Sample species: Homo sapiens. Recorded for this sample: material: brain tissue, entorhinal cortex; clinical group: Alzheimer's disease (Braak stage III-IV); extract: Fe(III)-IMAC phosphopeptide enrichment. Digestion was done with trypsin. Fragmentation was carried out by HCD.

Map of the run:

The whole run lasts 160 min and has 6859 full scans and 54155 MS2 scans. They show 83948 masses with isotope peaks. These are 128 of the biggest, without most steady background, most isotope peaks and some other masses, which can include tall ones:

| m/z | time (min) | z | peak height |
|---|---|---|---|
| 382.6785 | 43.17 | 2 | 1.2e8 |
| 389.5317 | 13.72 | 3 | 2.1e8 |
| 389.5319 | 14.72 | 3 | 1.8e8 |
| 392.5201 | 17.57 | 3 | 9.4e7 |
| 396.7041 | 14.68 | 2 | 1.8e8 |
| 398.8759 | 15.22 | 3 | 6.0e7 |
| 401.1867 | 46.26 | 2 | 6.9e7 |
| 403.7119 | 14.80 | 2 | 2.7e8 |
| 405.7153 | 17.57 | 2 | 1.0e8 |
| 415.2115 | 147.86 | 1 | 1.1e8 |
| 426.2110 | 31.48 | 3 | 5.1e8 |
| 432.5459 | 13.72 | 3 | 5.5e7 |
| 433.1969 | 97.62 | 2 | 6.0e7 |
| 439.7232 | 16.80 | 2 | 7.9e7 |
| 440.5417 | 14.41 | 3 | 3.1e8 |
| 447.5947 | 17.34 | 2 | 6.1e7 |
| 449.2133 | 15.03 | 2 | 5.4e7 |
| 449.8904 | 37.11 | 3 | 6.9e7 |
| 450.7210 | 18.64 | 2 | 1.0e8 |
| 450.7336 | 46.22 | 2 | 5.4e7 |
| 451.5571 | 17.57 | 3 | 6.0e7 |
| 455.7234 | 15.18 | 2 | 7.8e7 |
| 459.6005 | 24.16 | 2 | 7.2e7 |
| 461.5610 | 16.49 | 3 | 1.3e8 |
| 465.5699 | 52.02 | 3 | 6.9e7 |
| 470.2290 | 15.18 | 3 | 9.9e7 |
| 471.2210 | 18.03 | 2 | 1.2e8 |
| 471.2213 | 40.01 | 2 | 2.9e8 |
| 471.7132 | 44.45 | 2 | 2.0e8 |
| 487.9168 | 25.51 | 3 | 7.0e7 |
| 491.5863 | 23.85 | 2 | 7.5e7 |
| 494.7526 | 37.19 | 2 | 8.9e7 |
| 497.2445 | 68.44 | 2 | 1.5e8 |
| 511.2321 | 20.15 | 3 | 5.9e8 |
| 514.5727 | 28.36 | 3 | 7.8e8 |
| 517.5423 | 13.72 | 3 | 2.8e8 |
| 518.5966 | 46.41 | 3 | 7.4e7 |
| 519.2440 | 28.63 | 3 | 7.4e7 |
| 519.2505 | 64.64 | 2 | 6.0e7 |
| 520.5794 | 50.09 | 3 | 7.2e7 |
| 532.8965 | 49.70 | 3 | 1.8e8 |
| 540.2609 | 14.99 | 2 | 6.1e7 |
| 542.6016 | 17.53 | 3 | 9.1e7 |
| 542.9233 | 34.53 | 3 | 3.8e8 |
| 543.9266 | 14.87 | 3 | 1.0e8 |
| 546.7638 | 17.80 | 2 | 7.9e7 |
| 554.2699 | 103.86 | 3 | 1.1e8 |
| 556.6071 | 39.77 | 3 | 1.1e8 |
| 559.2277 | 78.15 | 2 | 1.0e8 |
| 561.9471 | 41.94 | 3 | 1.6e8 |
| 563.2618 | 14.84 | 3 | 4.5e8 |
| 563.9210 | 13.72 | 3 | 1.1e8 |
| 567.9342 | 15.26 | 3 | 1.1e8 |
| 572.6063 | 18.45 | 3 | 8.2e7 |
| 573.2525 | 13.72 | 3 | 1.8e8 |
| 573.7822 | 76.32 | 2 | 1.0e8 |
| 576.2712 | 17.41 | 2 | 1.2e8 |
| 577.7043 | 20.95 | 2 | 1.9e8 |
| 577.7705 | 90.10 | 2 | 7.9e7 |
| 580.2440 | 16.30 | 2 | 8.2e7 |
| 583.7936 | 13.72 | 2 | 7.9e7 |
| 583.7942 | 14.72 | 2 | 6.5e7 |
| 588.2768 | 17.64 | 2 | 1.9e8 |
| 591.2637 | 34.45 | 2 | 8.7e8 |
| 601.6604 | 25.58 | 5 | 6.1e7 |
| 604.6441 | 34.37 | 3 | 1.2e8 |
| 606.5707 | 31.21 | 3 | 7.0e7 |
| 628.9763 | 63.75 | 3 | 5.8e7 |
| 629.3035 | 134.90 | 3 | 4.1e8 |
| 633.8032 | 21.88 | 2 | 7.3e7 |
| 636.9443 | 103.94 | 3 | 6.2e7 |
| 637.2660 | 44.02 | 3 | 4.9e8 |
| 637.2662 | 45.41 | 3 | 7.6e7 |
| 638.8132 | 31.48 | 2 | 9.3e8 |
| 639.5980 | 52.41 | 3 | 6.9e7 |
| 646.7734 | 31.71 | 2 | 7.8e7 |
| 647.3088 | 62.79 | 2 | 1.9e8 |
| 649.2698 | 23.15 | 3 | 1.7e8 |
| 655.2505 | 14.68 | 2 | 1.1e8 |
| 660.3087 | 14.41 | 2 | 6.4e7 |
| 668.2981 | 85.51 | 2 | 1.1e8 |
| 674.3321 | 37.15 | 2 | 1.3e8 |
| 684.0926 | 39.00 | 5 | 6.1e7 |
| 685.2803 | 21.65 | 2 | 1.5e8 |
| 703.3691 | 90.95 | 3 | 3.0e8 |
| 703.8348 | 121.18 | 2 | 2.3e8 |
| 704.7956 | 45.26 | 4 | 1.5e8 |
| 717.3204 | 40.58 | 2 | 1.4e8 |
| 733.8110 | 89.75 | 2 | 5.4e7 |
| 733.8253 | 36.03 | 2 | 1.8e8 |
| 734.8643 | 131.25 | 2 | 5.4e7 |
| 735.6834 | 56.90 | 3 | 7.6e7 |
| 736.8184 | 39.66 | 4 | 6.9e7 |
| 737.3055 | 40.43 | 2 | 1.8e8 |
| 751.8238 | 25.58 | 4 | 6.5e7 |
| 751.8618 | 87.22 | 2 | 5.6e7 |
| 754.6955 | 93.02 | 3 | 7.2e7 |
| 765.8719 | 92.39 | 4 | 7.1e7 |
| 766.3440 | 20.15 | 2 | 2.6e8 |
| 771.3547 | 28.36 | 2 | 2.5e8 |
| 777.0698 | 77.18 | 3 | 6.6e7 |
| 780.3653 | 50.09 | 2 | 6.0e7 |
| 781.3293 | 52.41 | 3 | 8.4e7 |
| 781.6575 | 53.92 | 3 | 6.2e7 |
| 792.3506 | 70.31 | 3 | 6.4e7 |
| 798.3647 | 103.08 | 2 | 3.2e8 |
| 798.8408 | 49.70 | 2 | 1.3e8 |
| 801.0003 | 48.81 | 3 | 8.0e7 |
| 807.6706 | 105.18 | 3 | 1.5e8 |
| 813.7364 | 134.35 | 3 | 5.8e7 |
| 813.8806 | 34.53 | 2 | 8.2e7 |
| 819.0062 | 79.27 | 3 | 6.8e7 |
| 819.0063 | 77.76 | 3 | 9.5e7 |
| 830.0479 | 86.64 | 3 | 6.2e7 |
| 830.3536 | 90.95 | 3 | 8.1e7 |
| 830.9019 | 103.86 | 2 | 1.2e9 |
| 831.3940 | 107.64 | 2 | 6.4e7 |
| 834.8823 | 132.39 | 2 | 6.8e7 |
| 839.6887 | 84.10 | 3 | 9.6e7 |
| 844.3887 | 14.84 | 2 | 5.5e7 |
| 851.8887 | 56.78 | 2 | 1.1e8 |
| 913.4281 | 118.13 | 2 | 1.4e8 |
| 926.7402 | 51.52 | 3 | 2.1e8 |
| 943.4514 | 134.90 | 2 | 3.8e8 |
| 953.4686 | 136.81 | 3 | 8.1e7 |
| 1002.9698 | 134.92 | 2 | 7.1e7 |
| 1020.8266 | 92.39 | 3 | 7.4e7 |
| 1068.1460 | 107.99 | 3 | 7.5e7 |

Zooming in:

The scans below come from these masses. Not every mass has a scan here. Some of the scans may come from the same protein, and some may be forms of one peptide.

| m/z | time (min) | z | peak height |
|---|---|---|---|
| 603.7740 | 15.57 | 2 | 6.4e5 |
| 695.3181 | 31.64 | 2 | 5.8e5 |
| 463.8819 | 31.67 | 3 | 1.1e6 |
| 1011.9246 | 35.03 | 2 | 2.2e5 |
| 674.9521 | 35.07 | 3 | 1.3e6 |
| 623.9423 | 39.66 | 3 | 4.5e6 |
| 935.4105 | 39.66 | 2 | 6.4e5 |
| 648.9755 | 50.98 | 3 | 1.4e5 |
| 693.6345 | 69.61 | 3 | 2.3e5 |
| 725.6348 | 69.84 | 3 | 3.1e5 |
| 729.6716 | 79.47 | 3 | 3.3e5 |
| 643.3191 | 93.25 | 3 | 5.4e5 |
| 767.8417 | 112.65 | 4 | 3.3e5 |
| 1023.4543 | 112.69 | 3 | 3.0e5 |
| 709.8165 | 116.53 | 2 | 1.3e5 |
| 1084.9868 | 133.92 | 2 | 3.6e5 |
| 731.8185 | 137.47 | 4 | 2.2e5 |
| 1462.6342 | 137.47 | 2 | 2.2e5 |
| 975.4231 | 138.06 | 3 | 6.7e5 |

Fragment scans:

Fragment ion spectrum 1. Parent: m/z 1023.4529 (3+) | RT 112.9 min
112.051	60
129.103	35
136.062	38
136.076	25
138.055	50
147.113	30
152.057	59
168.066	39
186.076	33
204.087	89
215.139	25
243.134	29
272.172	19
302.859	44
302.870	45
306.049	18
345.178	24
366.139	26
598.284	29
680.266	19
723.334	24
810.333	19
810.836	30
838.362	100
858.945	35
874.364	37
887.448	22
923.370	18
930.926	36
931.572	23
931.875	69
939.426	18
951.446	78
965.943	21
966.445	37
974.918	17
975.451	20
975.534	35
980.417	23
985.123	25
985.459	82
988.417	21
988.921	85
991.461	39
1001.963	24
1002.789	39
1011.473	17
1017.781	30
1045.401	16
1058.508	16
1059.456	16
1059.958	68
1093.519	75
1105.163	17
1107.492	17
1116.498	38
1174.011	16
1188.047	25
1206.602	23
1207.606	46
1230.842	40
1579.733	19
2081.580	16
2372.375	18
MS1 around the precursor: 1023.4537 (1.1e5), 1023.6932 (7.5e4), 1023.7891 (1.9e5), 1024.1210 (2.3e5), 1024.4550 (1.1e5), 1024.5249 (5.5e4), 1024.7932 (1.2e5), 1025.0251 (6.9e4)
Matched peaks: 147.11 y1 +K, 723.33 y6, 838.36 y7 +D, 951.45 y8 +L, 1093.52 y10 +AA, 1206.60 y11 +L, 345.18 b3 +KSE, 1045.40 b9, 810.33 b15++, 874.36 b16++ +Q, 931.88 b17++ +D, 988.42 b18++ +L, 1059.46 b20++ +AA, 129.10 y1-H2O, 887.45 y8-CH4SO, 975.45 y18-NH3++, 598.28 b6-H3PO4, 680.27 b13-H2O++, 923.37 b17-NH3++, 939.43 b18-H3PO4++, 1107.49 b21-NH3++, 1017.78 prec-NH3+++, 810.84 b15++ iso1
Proposed sequence: KSEPSS(+79.97)PDHGSSTIEQDLAALDAEM(+15.99)TQK (60%) or KSEPS(+79.97)SPDHGSSTIEQDLAALDAEM(+15.99)TQK (25%)
Too few site-determining ions to place the modification firmly.
Source protein: 1-phosphatidylinositol 4,5-bisphosphate phosphodiesterase beta-1 (PLCB1, Q9NQ66)

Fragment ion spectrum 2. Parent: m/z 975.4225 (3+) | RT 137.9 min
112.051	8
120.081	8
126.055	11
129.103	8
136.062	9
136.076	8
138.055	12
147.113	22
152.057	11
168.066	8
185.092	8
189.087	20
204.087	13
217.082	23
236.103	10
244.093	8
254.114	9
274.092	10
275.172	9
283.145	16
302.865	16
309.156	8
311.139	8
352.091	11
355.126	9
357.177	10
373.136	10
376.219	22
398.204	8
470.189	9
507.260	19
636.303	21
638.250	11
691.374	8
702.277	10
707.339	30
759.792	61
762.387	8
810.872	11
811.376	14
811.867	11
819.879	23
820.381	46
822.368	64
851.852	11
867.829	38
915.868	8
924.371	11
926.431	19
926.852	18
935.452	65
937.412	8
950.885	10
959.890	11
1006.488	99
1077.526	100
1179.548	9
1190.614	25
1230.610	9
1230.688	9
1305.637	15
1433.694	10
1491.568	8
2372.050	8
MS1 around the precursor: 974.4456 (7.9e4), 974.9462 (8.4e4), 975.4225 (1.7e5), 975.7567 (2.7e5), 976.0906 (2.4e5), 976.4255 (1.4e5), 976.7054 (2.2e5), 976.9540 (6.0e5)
Matched peaks: 147.11 y1 +K, 275.17 y2 +Q, 376.22 y3 +T, 507.26 y4 +M, 636.30 y5 +E, 707.34 y6 +A, 822.37 y7 +D, 935.45 y8 +L, 1006.49 y9 +A, 1077.53 y10 +A, 1190.61 y11 +L, 1305.64 y12 +D, 1433.69 y13 +Q, 217.08 b2 +SE, 1491.57 b14, 867.83 b16++ +QD, 924.37 b17++ +L, 959.89 b18++ +A, 129.10 y1-H2O, 470.19 b5-H3PO4, 950.89 b18-H2O++, 189.09 a2, 185.09 int. PS, 244.09 int. QD, 352.09 int. PSS(+79.97), 355.13 int. EQD-H2O, 357.18 int. QDL, 373.14 int. EQD
Proposed sequence: SEPSS(+79.97)PDHGSSTIEQDLAALDAEMTQK (55%) or SEPS(+79.97)SPDHGSSTIEQDLAALDAEMTQK (15%) or SEPSSPDHGS(+79.97)STIEQDLAALDAEMTQK (10%) or SEPSSPDHGSS(+79.97)TIEQDLAALDAEMTQK (10%)
Too few site-determining ions to place the modification firmly.
Source protein: 1-phosphatidylinositol 4,5-bisphosphate phosphodiesterase beta-1 (PLCB1, Q9NQ66)

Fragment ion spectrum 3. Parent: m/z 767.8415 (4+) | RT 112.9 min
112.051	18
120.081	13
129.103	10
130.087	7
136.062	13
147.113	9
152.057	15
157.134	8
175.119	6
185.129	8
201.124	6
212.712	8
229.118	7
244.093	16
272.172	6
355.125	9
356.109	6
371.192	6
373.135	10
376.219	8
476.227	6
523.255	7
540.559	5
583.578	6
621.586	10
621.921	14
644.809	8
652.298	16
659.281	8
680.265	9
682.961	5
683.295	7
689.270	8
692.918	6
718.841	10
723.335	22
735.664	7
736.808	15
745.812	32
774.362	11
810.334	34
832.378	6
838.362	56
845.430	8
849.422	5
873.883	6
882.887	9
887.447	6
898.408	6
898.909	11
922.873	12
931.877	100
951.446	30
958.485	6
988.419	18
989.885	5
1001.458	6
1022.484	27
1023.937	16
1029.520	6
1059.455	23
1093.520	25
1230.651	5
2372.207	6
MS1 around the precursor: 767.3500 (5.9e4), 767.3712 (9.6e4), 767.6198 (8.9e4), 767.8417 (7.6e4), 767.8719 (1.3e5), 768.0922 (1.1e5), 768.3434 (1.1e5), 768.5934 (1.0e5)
Matched peaks: 147.11 y1 +K, 376.22 y3 +TQ, 523.26 y4 +M(+15.99), 652.30 y5 +E, 723.34 y6 +A, 838.36 y7 +D, 951.45 y8 +L, 476.23 y8++, 1022.48 y9 +A, 1093.52 y10 +A, 689.27 b13++, 745.81 b14++ +I, 810.33 b15++ +E, 540.56 b15+++, 931.88 b17++ +QD, 621.59 b17+++, 988.42 b18++ +L, 659.28 b18+++, 1023.94 b19++ +A, 682.96 b19+++, 1059.46 b20++ +A, 129.10 y1-H2O, 130.09 y1-NH3, 774.36 y7-CH4SO, 887.45 y8-CH4SO, 958.49 y9-CH4SO, 1029.52 y10-CH4SO, 680.27 b13-H2O++, 736.81 b14-H2O++, 882.89 b17-H3PO4++, 922.87 b17-H2O++, 157.13 int. LA-CO, 185.13 int. LA, 201.12 int. DL-CO, 229.12 int. DL, 244.09 int. QD, 355.13 int. EQD-H2O, 371.19 int. IEQ, 373.14 int. EQD, 621.92 b17+++ iso1, 683.30 b19+++ iso1
Proposed sequence: KSEPSS(+79.97)PDHGSSTIEQDLAALDAEM(+15.99)TQK (50%) or KS(+79.97)EPSSPDHGSSTIEQDLAALDAEM(+15.99)TQK (20%) or KSEPS(+79.97)SPDHGSSTIEQDLAALDAEM(+15.99)TQK (20%)
Too few site-determining ions to place the modification firmly.
Source protein: 1-phosphatidylinositol 4,5-bisphosphate phosphodiesterase beta-1 (PLCB1, Q9NQ66)

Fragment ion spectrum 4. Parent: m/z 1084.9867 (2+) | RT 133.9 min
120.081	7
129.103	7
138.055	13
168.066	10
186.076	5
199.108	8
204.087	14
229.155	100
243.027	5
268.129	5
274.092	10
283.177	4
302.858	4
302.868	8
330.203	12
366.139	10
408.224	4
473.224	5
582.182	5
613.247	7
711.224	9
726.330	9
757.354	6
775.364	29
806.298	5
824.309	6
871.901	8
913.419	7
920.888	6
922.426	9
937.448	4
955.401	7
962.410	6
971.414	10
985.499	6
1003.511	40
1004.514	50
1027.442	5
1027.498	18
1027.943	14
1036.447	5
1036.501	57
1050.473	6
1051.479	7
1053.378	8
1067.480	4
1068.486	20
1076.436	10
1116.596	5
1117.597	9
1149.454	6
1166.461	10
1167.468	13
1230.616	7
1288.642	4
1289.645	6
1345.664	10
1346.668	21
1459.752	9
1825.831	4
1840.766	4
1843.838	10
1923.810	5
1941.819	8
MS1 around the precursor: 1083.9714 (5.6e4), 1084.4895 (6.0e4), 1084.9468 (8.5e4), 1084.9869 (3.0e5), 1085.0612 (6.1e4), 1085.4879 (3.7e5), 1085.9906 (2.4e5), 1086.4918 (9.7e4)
Matched peaks: 229.16 y2 +PL, 330.20 y3 +T, 1003.51 y9, 1116.60 y10 +I, 1288.64 y12 +GD, 1345.66 y13 +G, 199.11 b2 +TP, 582.18 b5 +S(+79.97)SE, 711.22 b6 +E, 824.31 b7 +L, 1053.38 b10 +GGD, 1166.46 b11 +I, 985.50 y9-H2O, 268.13 b3-H3PO4, 613.25 b6-H3PO4, 726.33 b7-H3PO4, 806.30 b7-H2O, 955.40 b10-H3PO4, 1068.49 b11-H3PO4, 283.18 int. PGK, 120.08 imm F, 1004.51 y9 iso1, 1167.47 b11 iso1, 1289.65 y12 iso1
Proposed sequence: TPS(+79.97)SEELGGDIPGKEFDTPL (60%) or TPSS(+79.97)EELGGDIPGKEFDTPL (25%) or T(+79.97)PSSEELGGDIPGKEFDTPL (15%)
Too few site-determining ions to place the modification firmly.
Source protein: 1-phosphatidylinositol 4,5-bisphosphate phosphodiesterase beta-1 (PLCB1, Q9NQ66)

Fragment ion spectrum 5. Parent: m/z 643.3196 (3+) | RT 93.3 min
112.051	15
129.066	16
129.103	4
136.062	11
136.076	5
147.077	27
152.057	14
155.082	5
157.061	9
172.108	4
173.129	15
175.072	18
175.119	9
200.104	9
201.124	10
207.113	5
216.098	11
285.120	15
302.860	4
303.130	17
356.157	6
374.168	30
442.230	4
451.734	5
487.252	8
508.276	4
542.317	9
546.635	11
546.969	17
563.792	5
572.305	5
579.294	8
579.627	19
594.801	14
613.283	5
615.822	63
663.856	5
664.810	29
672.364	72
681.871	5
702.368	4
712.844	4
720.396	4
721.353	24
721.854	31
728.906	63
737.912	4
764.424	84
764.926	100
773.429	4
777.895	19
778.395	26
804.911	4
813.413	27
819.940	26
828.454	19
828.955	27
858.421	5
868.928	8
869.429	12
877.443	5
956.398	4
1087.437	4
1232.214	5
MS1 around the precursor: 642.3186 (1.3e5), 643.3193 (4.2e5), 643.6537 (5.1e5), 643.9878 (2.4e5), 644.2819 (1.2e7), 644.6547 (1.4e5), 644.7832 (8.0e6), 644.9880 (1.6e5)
Matched peaks: 175.12 y1 +R, 542.32 y4 +PNR, 664.81 y10++, 721.35 y11++ +L, 777.90 y12++ +L, 813.41 y13++ +A, 877.44 y14++ +Q, 175.07 b2 +SS, 303.13 b3 +Q, 374.17 b4 +A, 487.25 b5 +L, 451.73 y7-H3PO4++, 508.28 y8-H3PO4++, 572.31 y9-H3PO4++, 615.82 y10-H3PO4++, 672.36 y11-H3PO4++, 712.84 y11-NH3++, 728.91 y12-H3PO4++, 764.42 y13-H3PO4++, 828.45 y14-H3PO4++, 868.93 y14-NH3++, 157.06 b2-H2O, 285.12 b3-H2O, 356.16 b4-H2O, 147.08 a2, 172.11 int. QA-CO, 173.13 int. LS-CO, 200.10 int. QA, 201.12 int. LS, 216.10 int. SQ, 136.08 imm Y, 721.85 y11++ iso1, 764.93 y13-H3PO4++ iso1, 778.40 y12++ iso1, 828.96 y14-H3PO4++ iso1, 869.43 y14-NH3++ iso1
Proposed sequence: SSQALLSQLYQS(+79.97)PNRR (99%)
Source protein: ELAV-like protein 4 (ELAVL4, P26378)

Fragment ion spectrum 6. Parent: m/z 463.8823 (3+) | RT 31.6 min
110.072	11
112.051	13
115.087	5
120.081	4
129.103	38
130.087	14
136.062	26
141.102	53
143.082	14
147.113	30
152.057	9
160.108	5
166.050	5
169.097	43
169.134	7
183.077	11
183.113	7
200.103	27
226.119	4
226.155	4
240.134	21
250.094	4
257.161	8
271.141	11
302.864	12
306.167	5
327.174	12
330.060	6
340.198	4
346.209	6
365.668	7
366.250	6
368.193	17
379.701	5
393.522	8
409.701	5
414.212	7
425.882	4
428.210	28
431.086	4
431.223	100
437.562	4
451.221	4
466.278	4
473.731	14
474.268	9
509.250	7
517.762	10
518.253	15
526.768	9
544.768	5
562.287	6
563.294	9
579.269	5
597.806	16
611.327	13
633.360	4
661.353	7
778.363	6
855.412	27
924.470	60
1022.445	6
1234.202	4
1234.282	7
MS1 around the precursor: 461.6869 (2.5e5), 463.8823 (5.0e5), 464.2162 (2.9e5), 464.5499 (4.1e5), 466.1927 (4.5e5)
Matched peaks: 147.11 y1 +K, 346.21 y3 +AQ, 474.27 y4 +Q, 611.33 y5 +H, 306.17 y5++, 379.70 y6++ +F, 1022.45 y8 +PS(+79.97), 169.10 b2 +PA, 240.13 b3 +A, 368.19 b4 +Q, 129.10 y1-H2O, 130.09 y1-NH3, 257.16 y2-H2O, 414.21 y7-H3PO4++, 924.47 y8-H3PO4, 526.77 y9-H3PO4++, 562.29 y10-H3PO4++, 597.81 y11-H3PO4++, 409.70 b8-H3PO4++, 473.73 b9-H3PO4++, 509.25 b10-H3PO4++, 141.10 a2, 340.20 a4, 431.22 prec-H3PO4+++, 115.09 int. AA-CO, 143.08 int. AA, 200.10 int. AQ, 226.12 int. QP, 271.14 int. AAQ, 110.07 imm H, 120.08 imm F
Proposed sequence: PAAQPS(+79.97)FHQAQK (99%)
Source protein: BAG family molecular chaperone regulator 3 (BAG3, O95817)

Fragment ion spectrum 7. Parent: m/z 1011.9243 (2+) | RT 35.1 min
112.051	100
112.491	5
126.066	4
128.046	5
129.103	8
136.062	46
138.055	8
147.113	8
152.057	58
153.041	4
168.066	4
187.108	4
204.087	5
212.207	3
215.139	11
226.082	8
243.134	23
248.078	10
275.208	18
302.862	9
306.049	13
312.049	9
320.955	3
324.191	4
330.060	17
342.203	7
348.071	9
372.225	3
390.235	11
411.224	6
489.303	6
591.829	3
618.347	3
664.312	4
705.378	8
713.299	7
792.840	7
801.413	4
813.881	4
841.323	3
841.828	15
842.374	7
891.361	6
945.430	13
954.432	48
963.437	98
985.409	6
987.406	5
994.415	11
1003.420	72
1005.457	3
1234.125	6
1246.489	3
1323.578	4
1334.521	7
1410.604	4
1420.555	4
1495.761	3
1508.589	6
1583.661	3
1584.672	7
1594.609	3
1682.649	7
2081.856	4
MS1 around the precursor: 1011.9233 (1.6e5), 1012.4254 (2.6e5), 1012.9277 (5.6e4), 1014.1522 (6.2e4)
Matched peaks: 147.11 y1 +K, 275.21 y2 +K, 390.24 y3 +D, 489.30 y4 +V, 618.35 y5 +E, 705.38 y6 +S, 987.41 y8 +S(+79.97)D, 1246.49 y11 +GSD, 1420.56 y13 +SS, 1594.61 y15 +SS, 841.32 y16++ +S, 243.13 b2 +EL, 342.20 b3 +V, 129.10 y1-H2O, 372.23 y3-H2O, 1583.66 y16-H3PO4, 324.19 b3-H2O, 411.22 b4-H2O, 215.14 a2, 1003.42 prec-NH3++
Proposed sequence: ELVSSSSSGSDS(+79.97)DSEVDKK (95%)
Source protein: Activated RNA polymerase II transcriptional coactivator p15 (SUB1, P53999)

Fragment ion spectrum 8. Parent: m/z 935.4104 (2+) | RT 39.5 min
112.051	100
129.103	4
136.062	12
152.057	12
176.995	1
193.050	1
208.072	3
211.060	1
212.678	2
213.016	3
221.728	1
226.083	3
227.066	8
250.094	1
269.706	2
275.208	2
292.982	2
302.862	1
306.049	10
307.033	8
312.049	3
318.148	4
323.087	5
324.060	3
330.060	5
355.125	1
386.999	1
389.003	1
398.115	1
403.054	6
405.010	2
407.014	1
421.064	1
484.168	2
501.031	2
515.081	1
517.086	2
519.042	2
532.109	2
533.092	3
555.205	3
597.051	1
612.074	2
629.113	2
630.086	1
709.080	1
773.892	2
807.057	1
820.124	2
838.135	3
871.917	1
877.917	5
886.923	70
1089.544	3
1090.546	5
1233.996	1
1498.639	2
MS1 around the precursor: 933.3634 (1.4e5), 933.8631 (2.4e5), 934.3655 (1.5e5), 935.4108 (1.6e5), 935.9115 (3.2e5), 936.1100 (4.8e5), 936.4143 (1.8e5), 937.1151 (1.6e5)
Matched peaks: 275.21 y2 +KK, 1089.54 y10, 129.10 y1-H2O, 227.07 b2-H3PO4, 307.03 b2-H2O, 355.13 b3-H3PO4, 484.17 b4-H3PO4, 555.21 b5-H3PO4
Proposed sequence: (+42.01)-S(+79.97)DQEAKPSTEDLGDKK (90%)
Source protein: Small ubiquitin-related modifier 1 (SUMO1, P63165)

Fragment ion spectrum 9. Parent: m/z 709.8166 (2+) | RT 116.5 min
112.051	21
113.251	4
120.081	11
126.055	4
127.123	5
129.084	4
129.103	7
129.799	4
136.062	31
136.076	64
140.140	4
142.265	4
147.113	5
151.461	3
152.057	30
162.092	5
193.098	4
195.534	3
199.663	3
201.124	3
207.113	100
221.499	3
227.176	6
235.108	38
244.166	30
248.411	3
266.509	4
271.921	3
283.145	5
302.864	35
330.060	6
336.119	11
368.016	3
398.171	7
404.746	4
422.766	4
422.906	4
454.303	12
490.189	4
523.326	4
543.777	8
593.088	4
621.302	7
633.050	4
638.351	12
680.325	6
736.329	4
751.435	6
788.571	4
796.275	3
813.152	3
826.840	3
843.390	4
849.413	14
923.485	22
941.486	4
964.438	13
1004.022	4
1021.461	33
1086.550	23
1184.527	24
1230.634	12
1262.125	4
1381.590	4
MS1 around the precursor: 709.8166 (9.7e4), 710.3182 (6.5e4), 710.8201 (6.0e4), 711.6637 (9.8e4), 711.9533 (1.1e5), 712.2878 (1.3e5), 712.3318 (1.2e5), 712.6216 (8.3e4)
Matched peaks: 147.11 y1 +K, 244.17 y2 +P, 454.30 y4 +PL, 621.30 y5 +S(+79.97), 736.33 y6 +D, 849.41 y7 +L, 964.44 y8 +D, 1021.46 y9 +G, 1184.53 y10 +Y, 235.11 b2 +SF, 398.17 b3 +Y, 129.10 y1-H2O, 523.33 y5-H3PO4, 638.35 y6-H3PO4, 751.44 y7-H3PO4, 923.49 y9-H3PO4, 1086.55 y10-H3PO4, 543.78 y10-H3PO4++, 207.11 a2, 336.12 int. YGD, 120.08 imm F, 136.08 imm Y
Proposed sequence: SFYGDLDS(+79.97)PLPK (99%)
Source protein: Microtubule cross-linking factor 3 (MTCL3, Q5TF21)

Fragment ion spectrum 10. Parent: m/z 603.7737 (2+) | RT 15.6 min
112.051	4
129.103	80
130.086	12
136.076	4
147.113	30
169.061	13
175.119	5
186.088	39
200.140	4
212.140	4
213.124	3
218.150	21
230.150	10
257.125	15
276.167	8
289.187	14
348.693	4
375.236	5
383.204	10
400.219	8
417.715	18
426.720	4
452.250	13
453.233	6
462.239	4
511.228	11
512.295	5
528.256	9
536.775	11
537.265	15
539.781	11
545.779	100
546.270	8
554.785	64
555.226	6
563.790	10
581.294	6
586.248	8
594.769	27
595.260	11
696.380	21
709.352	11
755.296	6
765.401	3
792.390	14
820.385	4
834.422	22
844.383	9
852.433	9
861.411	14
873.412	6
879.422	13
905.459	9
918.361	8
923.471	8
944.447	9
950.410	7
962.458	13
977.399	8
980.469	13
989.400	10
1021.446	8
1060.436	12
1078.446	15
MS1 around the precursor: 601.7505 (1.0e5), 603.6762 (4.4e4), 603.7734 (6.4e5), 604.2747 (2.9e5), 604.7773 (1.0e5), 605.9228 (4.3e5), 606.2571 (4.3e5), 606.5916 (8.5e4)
Matched peaks: 147.11 y1 +K, 218.15 y2 +A, 289.19 y3 +A, 452.25 y4 +Y, 581.29 y5 +E, 709.35 y6 +Q, 977.40 y8 +ST(+79.97), 1078.45 y9 +T, 230.15 b2 +KT, 755.30 b6, 918.36 b7 +Y, 989.40 b8 +A, 1060.44 b9 +A, 129.10 y1-H2O, 130.09 y1-NH3, 200.14 y2-H2O, 792.39 y7-H3PO4, 879.42 y8-H3PO4, 980.47 y9-H3PO4, 212.14 b2-H2O, 213.12 b2-NH3, 400.22 b4-H3PO4, 820.39 b7-H3PO4, 962.46 b9-H3PO4, 554.79 prec-H3PO4++, 594.77 prec-H2O++, 595.26 prec-NH3++, 136.08 imm Y
Proposed sequence: KTST(+79.97)QEYAAK (90%) or KTS(+79.97)TQEYAAK (10%)
Too few site-determining ions to place the modification firmly.
Source protein: Calcium/calmodulin-dependent protein kinase type II subunit gamma (CAMK2G, Q13555)

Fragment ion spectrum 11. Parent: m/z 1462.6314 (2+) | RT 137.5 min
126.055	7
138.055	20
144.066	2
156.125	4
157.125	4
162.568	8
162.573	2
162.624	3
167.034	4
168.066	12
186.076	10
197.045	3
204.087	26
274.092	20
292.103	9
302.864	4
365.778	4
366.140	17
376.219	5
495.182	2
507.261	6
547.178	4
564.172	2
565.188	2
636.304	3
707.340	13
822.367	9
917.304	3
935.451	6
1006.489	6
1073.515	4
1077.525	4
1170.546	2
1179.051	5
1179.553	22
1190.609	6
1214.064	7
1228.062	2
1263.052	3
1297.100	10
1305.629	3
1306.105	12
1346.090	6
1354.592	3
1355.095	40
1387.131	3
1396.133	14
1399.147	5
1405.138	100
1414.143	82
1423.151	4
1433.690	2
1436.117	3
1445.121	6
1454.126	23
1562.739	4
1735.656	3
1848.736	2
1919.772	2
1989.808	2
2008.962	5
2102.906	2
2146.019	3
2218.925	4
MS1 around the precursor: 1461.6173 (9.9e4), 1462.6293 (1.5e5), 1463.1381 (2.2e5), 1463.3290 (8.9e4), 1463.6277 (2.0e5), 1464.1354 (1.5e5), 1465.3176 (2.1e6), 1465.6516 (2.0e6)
Matched peaks: 376.22 y3 +TQK, 507.26 y4 +M, 636.30 y5 +E, 707.34 y6 +A, 822.37 y7 +D, 935.45 y8 +L, 1006.49 y9 +A, 1077.53 y10 +A, 1190.61 y11 +L, 1305.63 y12 +D, 1433.69 y13 +Q, 1562.74 y14 +E, 1179.05 y22++, 917.30 b8, 1989.81 b19, 2102.91 b20 +L, 1170.55 y22-NH3++, 1214.06 y23-NH3++, 1306.11 y25-NH3++, 1454.13 prec-NH3++
Proposed sequence: S(+79.97)EPSSPDHGSSTIEQDLAALDAEMTQK (75%) or SEPSS(+79.97)PDHGSSTIEQDLAALDAEMTQK (10%) or SEPS(+79.97)SPDHGSSTIEQDLAALDAEMTQK (10%)
Too few site-determining ions to place the modification firmly.
Source protein: 1-phosphatidylinositol 4,5-bisphosphate phosphodiesterase beta-1 (PLCB1, Q9NQ66)

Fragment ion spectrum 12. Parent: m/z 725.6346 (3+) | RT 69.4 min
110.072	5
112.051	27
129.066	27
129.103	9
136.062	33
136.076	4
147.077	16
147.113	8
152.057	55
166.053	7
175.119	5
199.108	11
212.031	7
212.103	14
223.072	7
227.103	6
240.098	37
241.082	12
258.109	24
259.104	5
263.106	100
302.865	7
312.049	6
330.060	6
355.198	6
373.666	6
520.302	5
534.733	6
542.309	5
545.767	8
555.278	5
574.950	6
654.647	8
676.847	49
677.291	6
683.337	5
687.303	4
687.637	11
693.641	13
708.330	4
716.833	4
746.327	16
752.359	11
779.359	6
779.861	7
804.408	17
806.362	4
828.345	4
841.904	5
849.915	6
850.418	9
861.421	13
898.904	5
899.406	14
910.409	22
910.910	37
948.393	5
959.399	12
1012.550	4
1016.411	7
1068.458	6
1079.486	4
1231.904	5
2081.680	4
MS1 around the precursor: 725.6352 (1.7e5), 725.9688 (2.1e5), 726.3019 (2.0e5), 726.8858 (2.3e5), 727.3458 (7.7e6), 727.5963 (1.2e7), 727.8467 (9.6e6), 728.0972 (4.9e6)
Matched peaks: none
Proposed sequence: not identified

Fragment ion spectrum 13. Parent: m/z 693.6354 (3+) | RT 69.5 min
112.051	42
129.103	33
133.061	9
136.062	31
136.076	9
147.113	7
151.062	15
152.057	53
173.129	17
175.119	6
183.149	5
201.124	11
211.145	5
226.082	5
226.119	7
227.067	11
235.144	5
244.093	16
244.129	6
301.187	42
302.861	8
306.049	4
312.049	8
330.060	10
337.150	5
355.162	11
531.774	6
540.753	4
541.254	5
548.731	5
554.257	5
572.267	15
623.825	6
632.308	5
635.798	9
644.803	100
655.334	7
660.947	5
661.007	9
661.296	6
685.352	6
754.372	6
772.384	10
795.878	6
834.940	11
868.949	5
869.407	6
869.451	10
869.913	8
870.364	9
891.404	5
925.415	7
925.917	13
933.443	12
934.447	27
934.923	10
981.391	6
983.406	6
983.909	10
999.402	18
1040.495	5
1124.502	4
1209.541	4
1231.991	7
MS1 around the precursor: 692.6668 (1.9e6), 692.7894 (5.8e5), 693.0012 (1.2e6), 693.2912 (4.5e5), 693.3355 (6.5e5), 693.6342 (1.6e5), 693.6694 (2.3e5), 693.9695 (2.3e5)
Matched peaks: 147.11 y1 +K, 301.19 y3 +PG, 870.36 y8, 540.75 y10++ +PL, 983.41 y19++, 201.12 b2 +IS, 999.40 b10, 548.73 b11++ +P, 1209.54 b12 +L, 129.10 y1-H2O, 572.27 y6-H3PO4, 685.35 y7-H3PO4, 772.38 y8-H3PO4, 981.39 b10-H2O, 173.13 a2, 541.25 y10++ iso1, 983.91 y19++ iso1
Proposed sequence: ISEDSN(+0.98)HGSAPLSLSS(+79.97)DPGK (90%)
Source protein: 1-phosphatidylinositol 4,5-bisphosphate phosphodiesterase beta-1 (PLCB1, Q9NQ66)

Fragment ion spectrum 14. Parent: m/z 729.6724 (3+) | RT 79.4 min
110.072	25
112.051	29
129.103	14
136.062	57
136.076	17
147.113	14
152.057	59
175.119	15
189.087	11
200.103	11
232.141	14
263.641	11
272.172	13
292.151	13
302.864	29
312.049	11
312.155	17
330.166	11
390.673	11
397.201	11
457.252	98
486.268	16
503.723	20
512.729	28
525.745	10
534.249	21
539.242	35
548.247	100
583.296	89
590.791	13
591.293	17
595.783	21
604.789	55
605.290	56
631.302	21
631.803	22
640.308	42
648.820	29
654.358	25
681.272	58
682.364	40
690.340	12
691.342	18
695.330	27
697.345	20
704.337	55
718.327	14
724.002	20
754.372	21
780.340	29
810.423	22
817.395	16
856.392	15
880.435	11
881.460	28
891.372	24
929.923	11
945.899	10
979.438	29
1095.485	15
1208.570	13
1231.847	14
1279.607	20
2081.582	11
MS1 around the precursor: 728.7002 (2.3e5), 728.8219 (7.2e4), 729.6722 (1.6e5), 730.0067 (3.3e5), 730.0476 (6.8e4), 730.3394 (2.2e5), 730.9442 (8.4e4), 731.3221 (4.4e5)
Matched peaks: 175.12 y1 +R, 232.14 y2 +G, 457.25 y5 +PGA, 681.27 y7 +GS(+79.97), 780.34 y8 +V, 390.67 y8++, 979.44 y10 +AQ, 330.17 b3 +ESL, 512.73 b9++, 1095.49 b10 +A, 548.25 b10++, 1208.57 b11 +L, 604.79 b11++, 1279.61 b12 +A, 640.31 b12++, 704.34 b13++ +Q, 263.64 y6-H3PO4++, 583.30 y7-H3PO4, 292.15 y7-H3PO4++, 682.36 y8-H3PO4, 810.42 y9-H3PO4, 891.37 y9-NH3, 881.46 y10-H3PO4, 880.44 y18-H3PO4++, 312.16 b3-H2O, 503.72 b9-H2O++, 539.24 b10-H2O++, 595.78 b11-H2O++, 631.30 b12-H2O++, 695.33 b13-H2O++, 189.09 a2, 724.00 prec-NH3+++, 200.10 int. AQ, 110.07 imm H, 605.29 b11++ iso1, 631.80 b12-H2O++ iso1
Proposed sequence: ESLFHSEHGALAQVGS(+79.97)PGAGR (99%)
Source protein: C2 calcium-dependent domain-containing protein 4C (C2CD4C, Q8TF44)

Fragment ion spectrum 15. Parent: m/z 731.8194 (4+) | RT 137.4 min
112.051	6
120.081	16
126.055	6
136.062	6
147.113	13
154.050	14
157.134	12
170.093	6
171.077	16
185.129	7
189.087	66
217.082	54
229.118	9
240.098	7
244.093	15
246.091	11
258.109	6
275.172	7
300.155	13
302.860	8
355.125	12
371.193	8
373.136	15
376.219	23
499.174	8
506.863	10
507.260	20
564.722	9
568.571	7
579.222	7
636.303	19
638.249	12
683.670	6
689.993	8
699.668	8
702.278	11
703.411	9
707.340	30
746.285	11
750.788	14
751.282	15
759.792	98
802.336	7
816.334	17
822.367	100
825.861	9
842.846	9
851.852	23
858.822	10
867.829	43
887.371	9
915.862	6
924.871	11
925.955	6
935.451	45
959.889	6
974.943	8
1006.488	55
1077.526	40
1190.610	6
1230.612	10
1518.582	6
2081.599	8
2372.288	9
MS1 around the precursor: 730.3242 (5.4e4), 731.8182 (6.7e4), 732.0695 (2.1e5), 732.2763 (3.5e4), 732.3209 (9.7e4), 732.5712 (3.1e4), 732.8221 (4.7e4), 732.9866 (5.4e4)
Matched peaks: 147.11 y1 +K, 275.17 y2 +Q, 376.22 y3 +T, 507.26 y4 +M, 636.30 y5 +E, 707.34 y6 +A, 822.37 y7 +D, 935.45 y8 +L, 1006.49 y9 +A, 1077.53 y10 +A, 1190.61 y11 +L, 217.08 b2 +SE, 746.29 b14++, 867.83 b16++ +QD, 959.89 b18++ +LA, 858.82 b16-H2O++, 915.86 b17-NH3++, 189.09 a2, 157.13 int. LA-CO, 185.13 int. LA, 229.12 int. DL, 240.10 int. EQ-H2O, 244.09 int. QD, 258.11 int. EQ, 300.16 int. DLA, 355.13 int. EQD-H2O, 371.19 int. IEQ, 373.14 int. EQD
Proposed sequence: SEPSS(+79.97)PDHGSSTIEQDLAALDAEMTQK (55%) or SEPS(+79.97)SPDHGSSTIEQDLAALDAEMTQK (15%) or SEPSSPDHGSS(+79.97)TIEQDLAALDAEMTQK (10%) or SEPSSPDHGS(+79.97)STIEQDLAALDAEMTQK (10%)
Too few site-determining ions to place the modification firmly.
Source protein: 1-phosphatidylinositol 4,5-bisphosphate phosphodiesterase beta-1 (PLCB1, Q9NQ66)

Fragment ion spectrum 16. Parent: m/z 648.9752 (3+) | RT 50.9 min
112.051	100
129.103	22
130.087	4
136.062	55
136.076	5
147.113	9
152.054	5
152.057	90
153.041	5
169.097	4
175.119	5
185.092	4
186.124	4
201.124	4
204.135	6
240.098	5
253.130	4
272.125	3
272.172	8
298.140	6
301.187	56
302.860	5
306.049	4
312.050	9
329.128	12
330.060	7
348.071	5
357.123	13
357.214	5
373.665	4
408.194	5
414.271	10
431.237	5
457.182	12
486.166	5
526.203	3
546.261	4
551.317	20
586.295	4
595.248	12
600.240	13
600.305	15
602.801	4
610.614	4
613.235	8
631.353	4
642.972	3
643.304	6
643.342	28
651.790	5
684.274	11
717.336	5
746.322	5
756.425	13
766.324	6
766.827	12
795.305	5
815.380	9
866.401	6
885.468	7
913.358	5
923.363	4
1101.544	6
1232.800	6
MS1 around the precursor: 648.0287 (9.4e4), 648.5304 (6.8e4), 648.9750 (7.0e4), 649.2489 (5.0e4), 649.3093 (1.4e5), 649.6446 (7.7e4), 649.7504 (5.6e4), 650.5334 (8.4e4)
Matched peaks: 147.11 y1 +K, 204.14 y2 +G, 301.19 y3 +P, 414.27 y4 +I, 643.34 y7 +GGD, 756.43 y8 +L, 885.47 y9 +E, 1101.54 y11 +SE, 866.40 y16++, 595.25 b10++, 651.79 b11++ +L, 766.32 b14++ +GGD, 129.10 y1-H2O, 130.09 y1-NH3, 546.26 b10-H3PO4++, 602.80 b11-H3PO4++, 717.34 b14-H3PO4++, 186.12 a2, 642.97 prec-H2O+++, 643.30 prec-NH3+++, 272.13 int. PSS
Proposed sequence: VNHKT(+79.97)PSSEELGGDIPGK (90%) or VNHKTPS(+79.97)SEELGGDIPGK (10%)
Too few site-determining ions to place the modification firmly.
Source protein: 1-phosphatidylinositol 4,5-bisphosphate phosphodiesterase beta-1 (PLCB1, Q9NQ66)

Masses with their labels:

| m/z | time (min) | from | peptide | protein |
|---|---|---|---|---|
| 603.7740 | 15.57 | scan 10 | KTST(+79.97)QEYAAK (site uncertain) | CAMK2G |
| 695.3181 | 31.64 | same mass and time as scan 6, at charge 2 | PAAQPS(+79.97)FHQAQK | BAG3 |
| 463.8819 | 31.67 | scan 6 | PAAQPS(+79.97)FHQAQK | BAG3 |
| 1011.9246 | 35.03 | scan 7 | ELVSSSSSGSDS(+79.97)DSEVDKK | SUB1 |
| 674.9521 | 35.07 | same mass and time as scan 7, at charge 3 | ELVSSSSSGSDS(+79.97)DSEVDKK | SUB1 |
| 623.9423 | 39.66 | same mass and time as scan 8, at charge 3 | (+42.01)-S(+79.97)DQEAKPSTEDLGDKK | SUMO1 |
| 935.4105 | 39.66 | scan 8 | (+42.01)-S(+79.97)DQEAKPSTEDLGDKK | SUMO1 |
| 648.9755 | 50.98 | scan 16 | VNHKT(+79.97)PSSEELGGDIPGK (site uncertain) | PLCB1 |
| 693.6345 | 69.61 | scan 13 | ISEDSN(+0.98)HGSAPLSLSS(+79.97)DPGK | PLCB1 |
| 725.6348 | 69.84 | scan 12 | unlabelled | - |
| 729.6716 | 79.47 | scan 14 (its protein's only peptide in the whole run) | ESLFHSEHGALAQVGS(+79.97)PGAGR | C2CD4C (rests on one peptide) |
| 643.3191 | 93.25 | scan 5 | SSQALLSQLYQS(+79.97)PNRR | ELAVL4 |
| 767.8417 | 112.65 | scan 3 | KSEPSS(+79.97)PDHGSSTIEQDLAALDAEM(+15.99)TQK (site uncertain) | PLCB1 |
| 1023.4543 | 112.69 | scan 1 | KSEPSS(+79.97)PDHGSSTIEQDLAALDAEM(+15.99)TQK (site uncertain) | PLCB1 |
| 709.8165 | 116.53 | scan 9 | SFYGDLDS(+79.97)PLPK | MTCL3 |
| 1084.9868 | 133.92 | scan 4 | TPS(+79.97)SEELGGDIPGKEFDTPL (site uncertain) | PLCB1 |
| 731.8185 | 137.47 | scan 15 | SEPSS(+79.97)PDHGSSTIEQDLAALDAEMTQK (site uncertain) | PLCB1 |
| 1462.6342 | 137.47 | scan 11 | S(+79.97)EPSSPDHGSSTIEQDLAALDAEMTQK (site uncertain) | PLCB1 |
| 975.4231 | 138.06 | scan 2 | SEPSS(+79.97)PDHGSSTIEQDLAALDAEMTQK (site uncertain) | PLCB1 |

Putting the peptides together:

- Scans 1, 2, 3, 4, 11, 13, 15 and 16: 5 peptides of 1-phosphatidylinositol 4,5-bisphosphate phosphodiesterase beta-1 (PLCB1, Q9NQ66). These scans cover residues 977-1004 and 1173-1216 of its 1216 residues.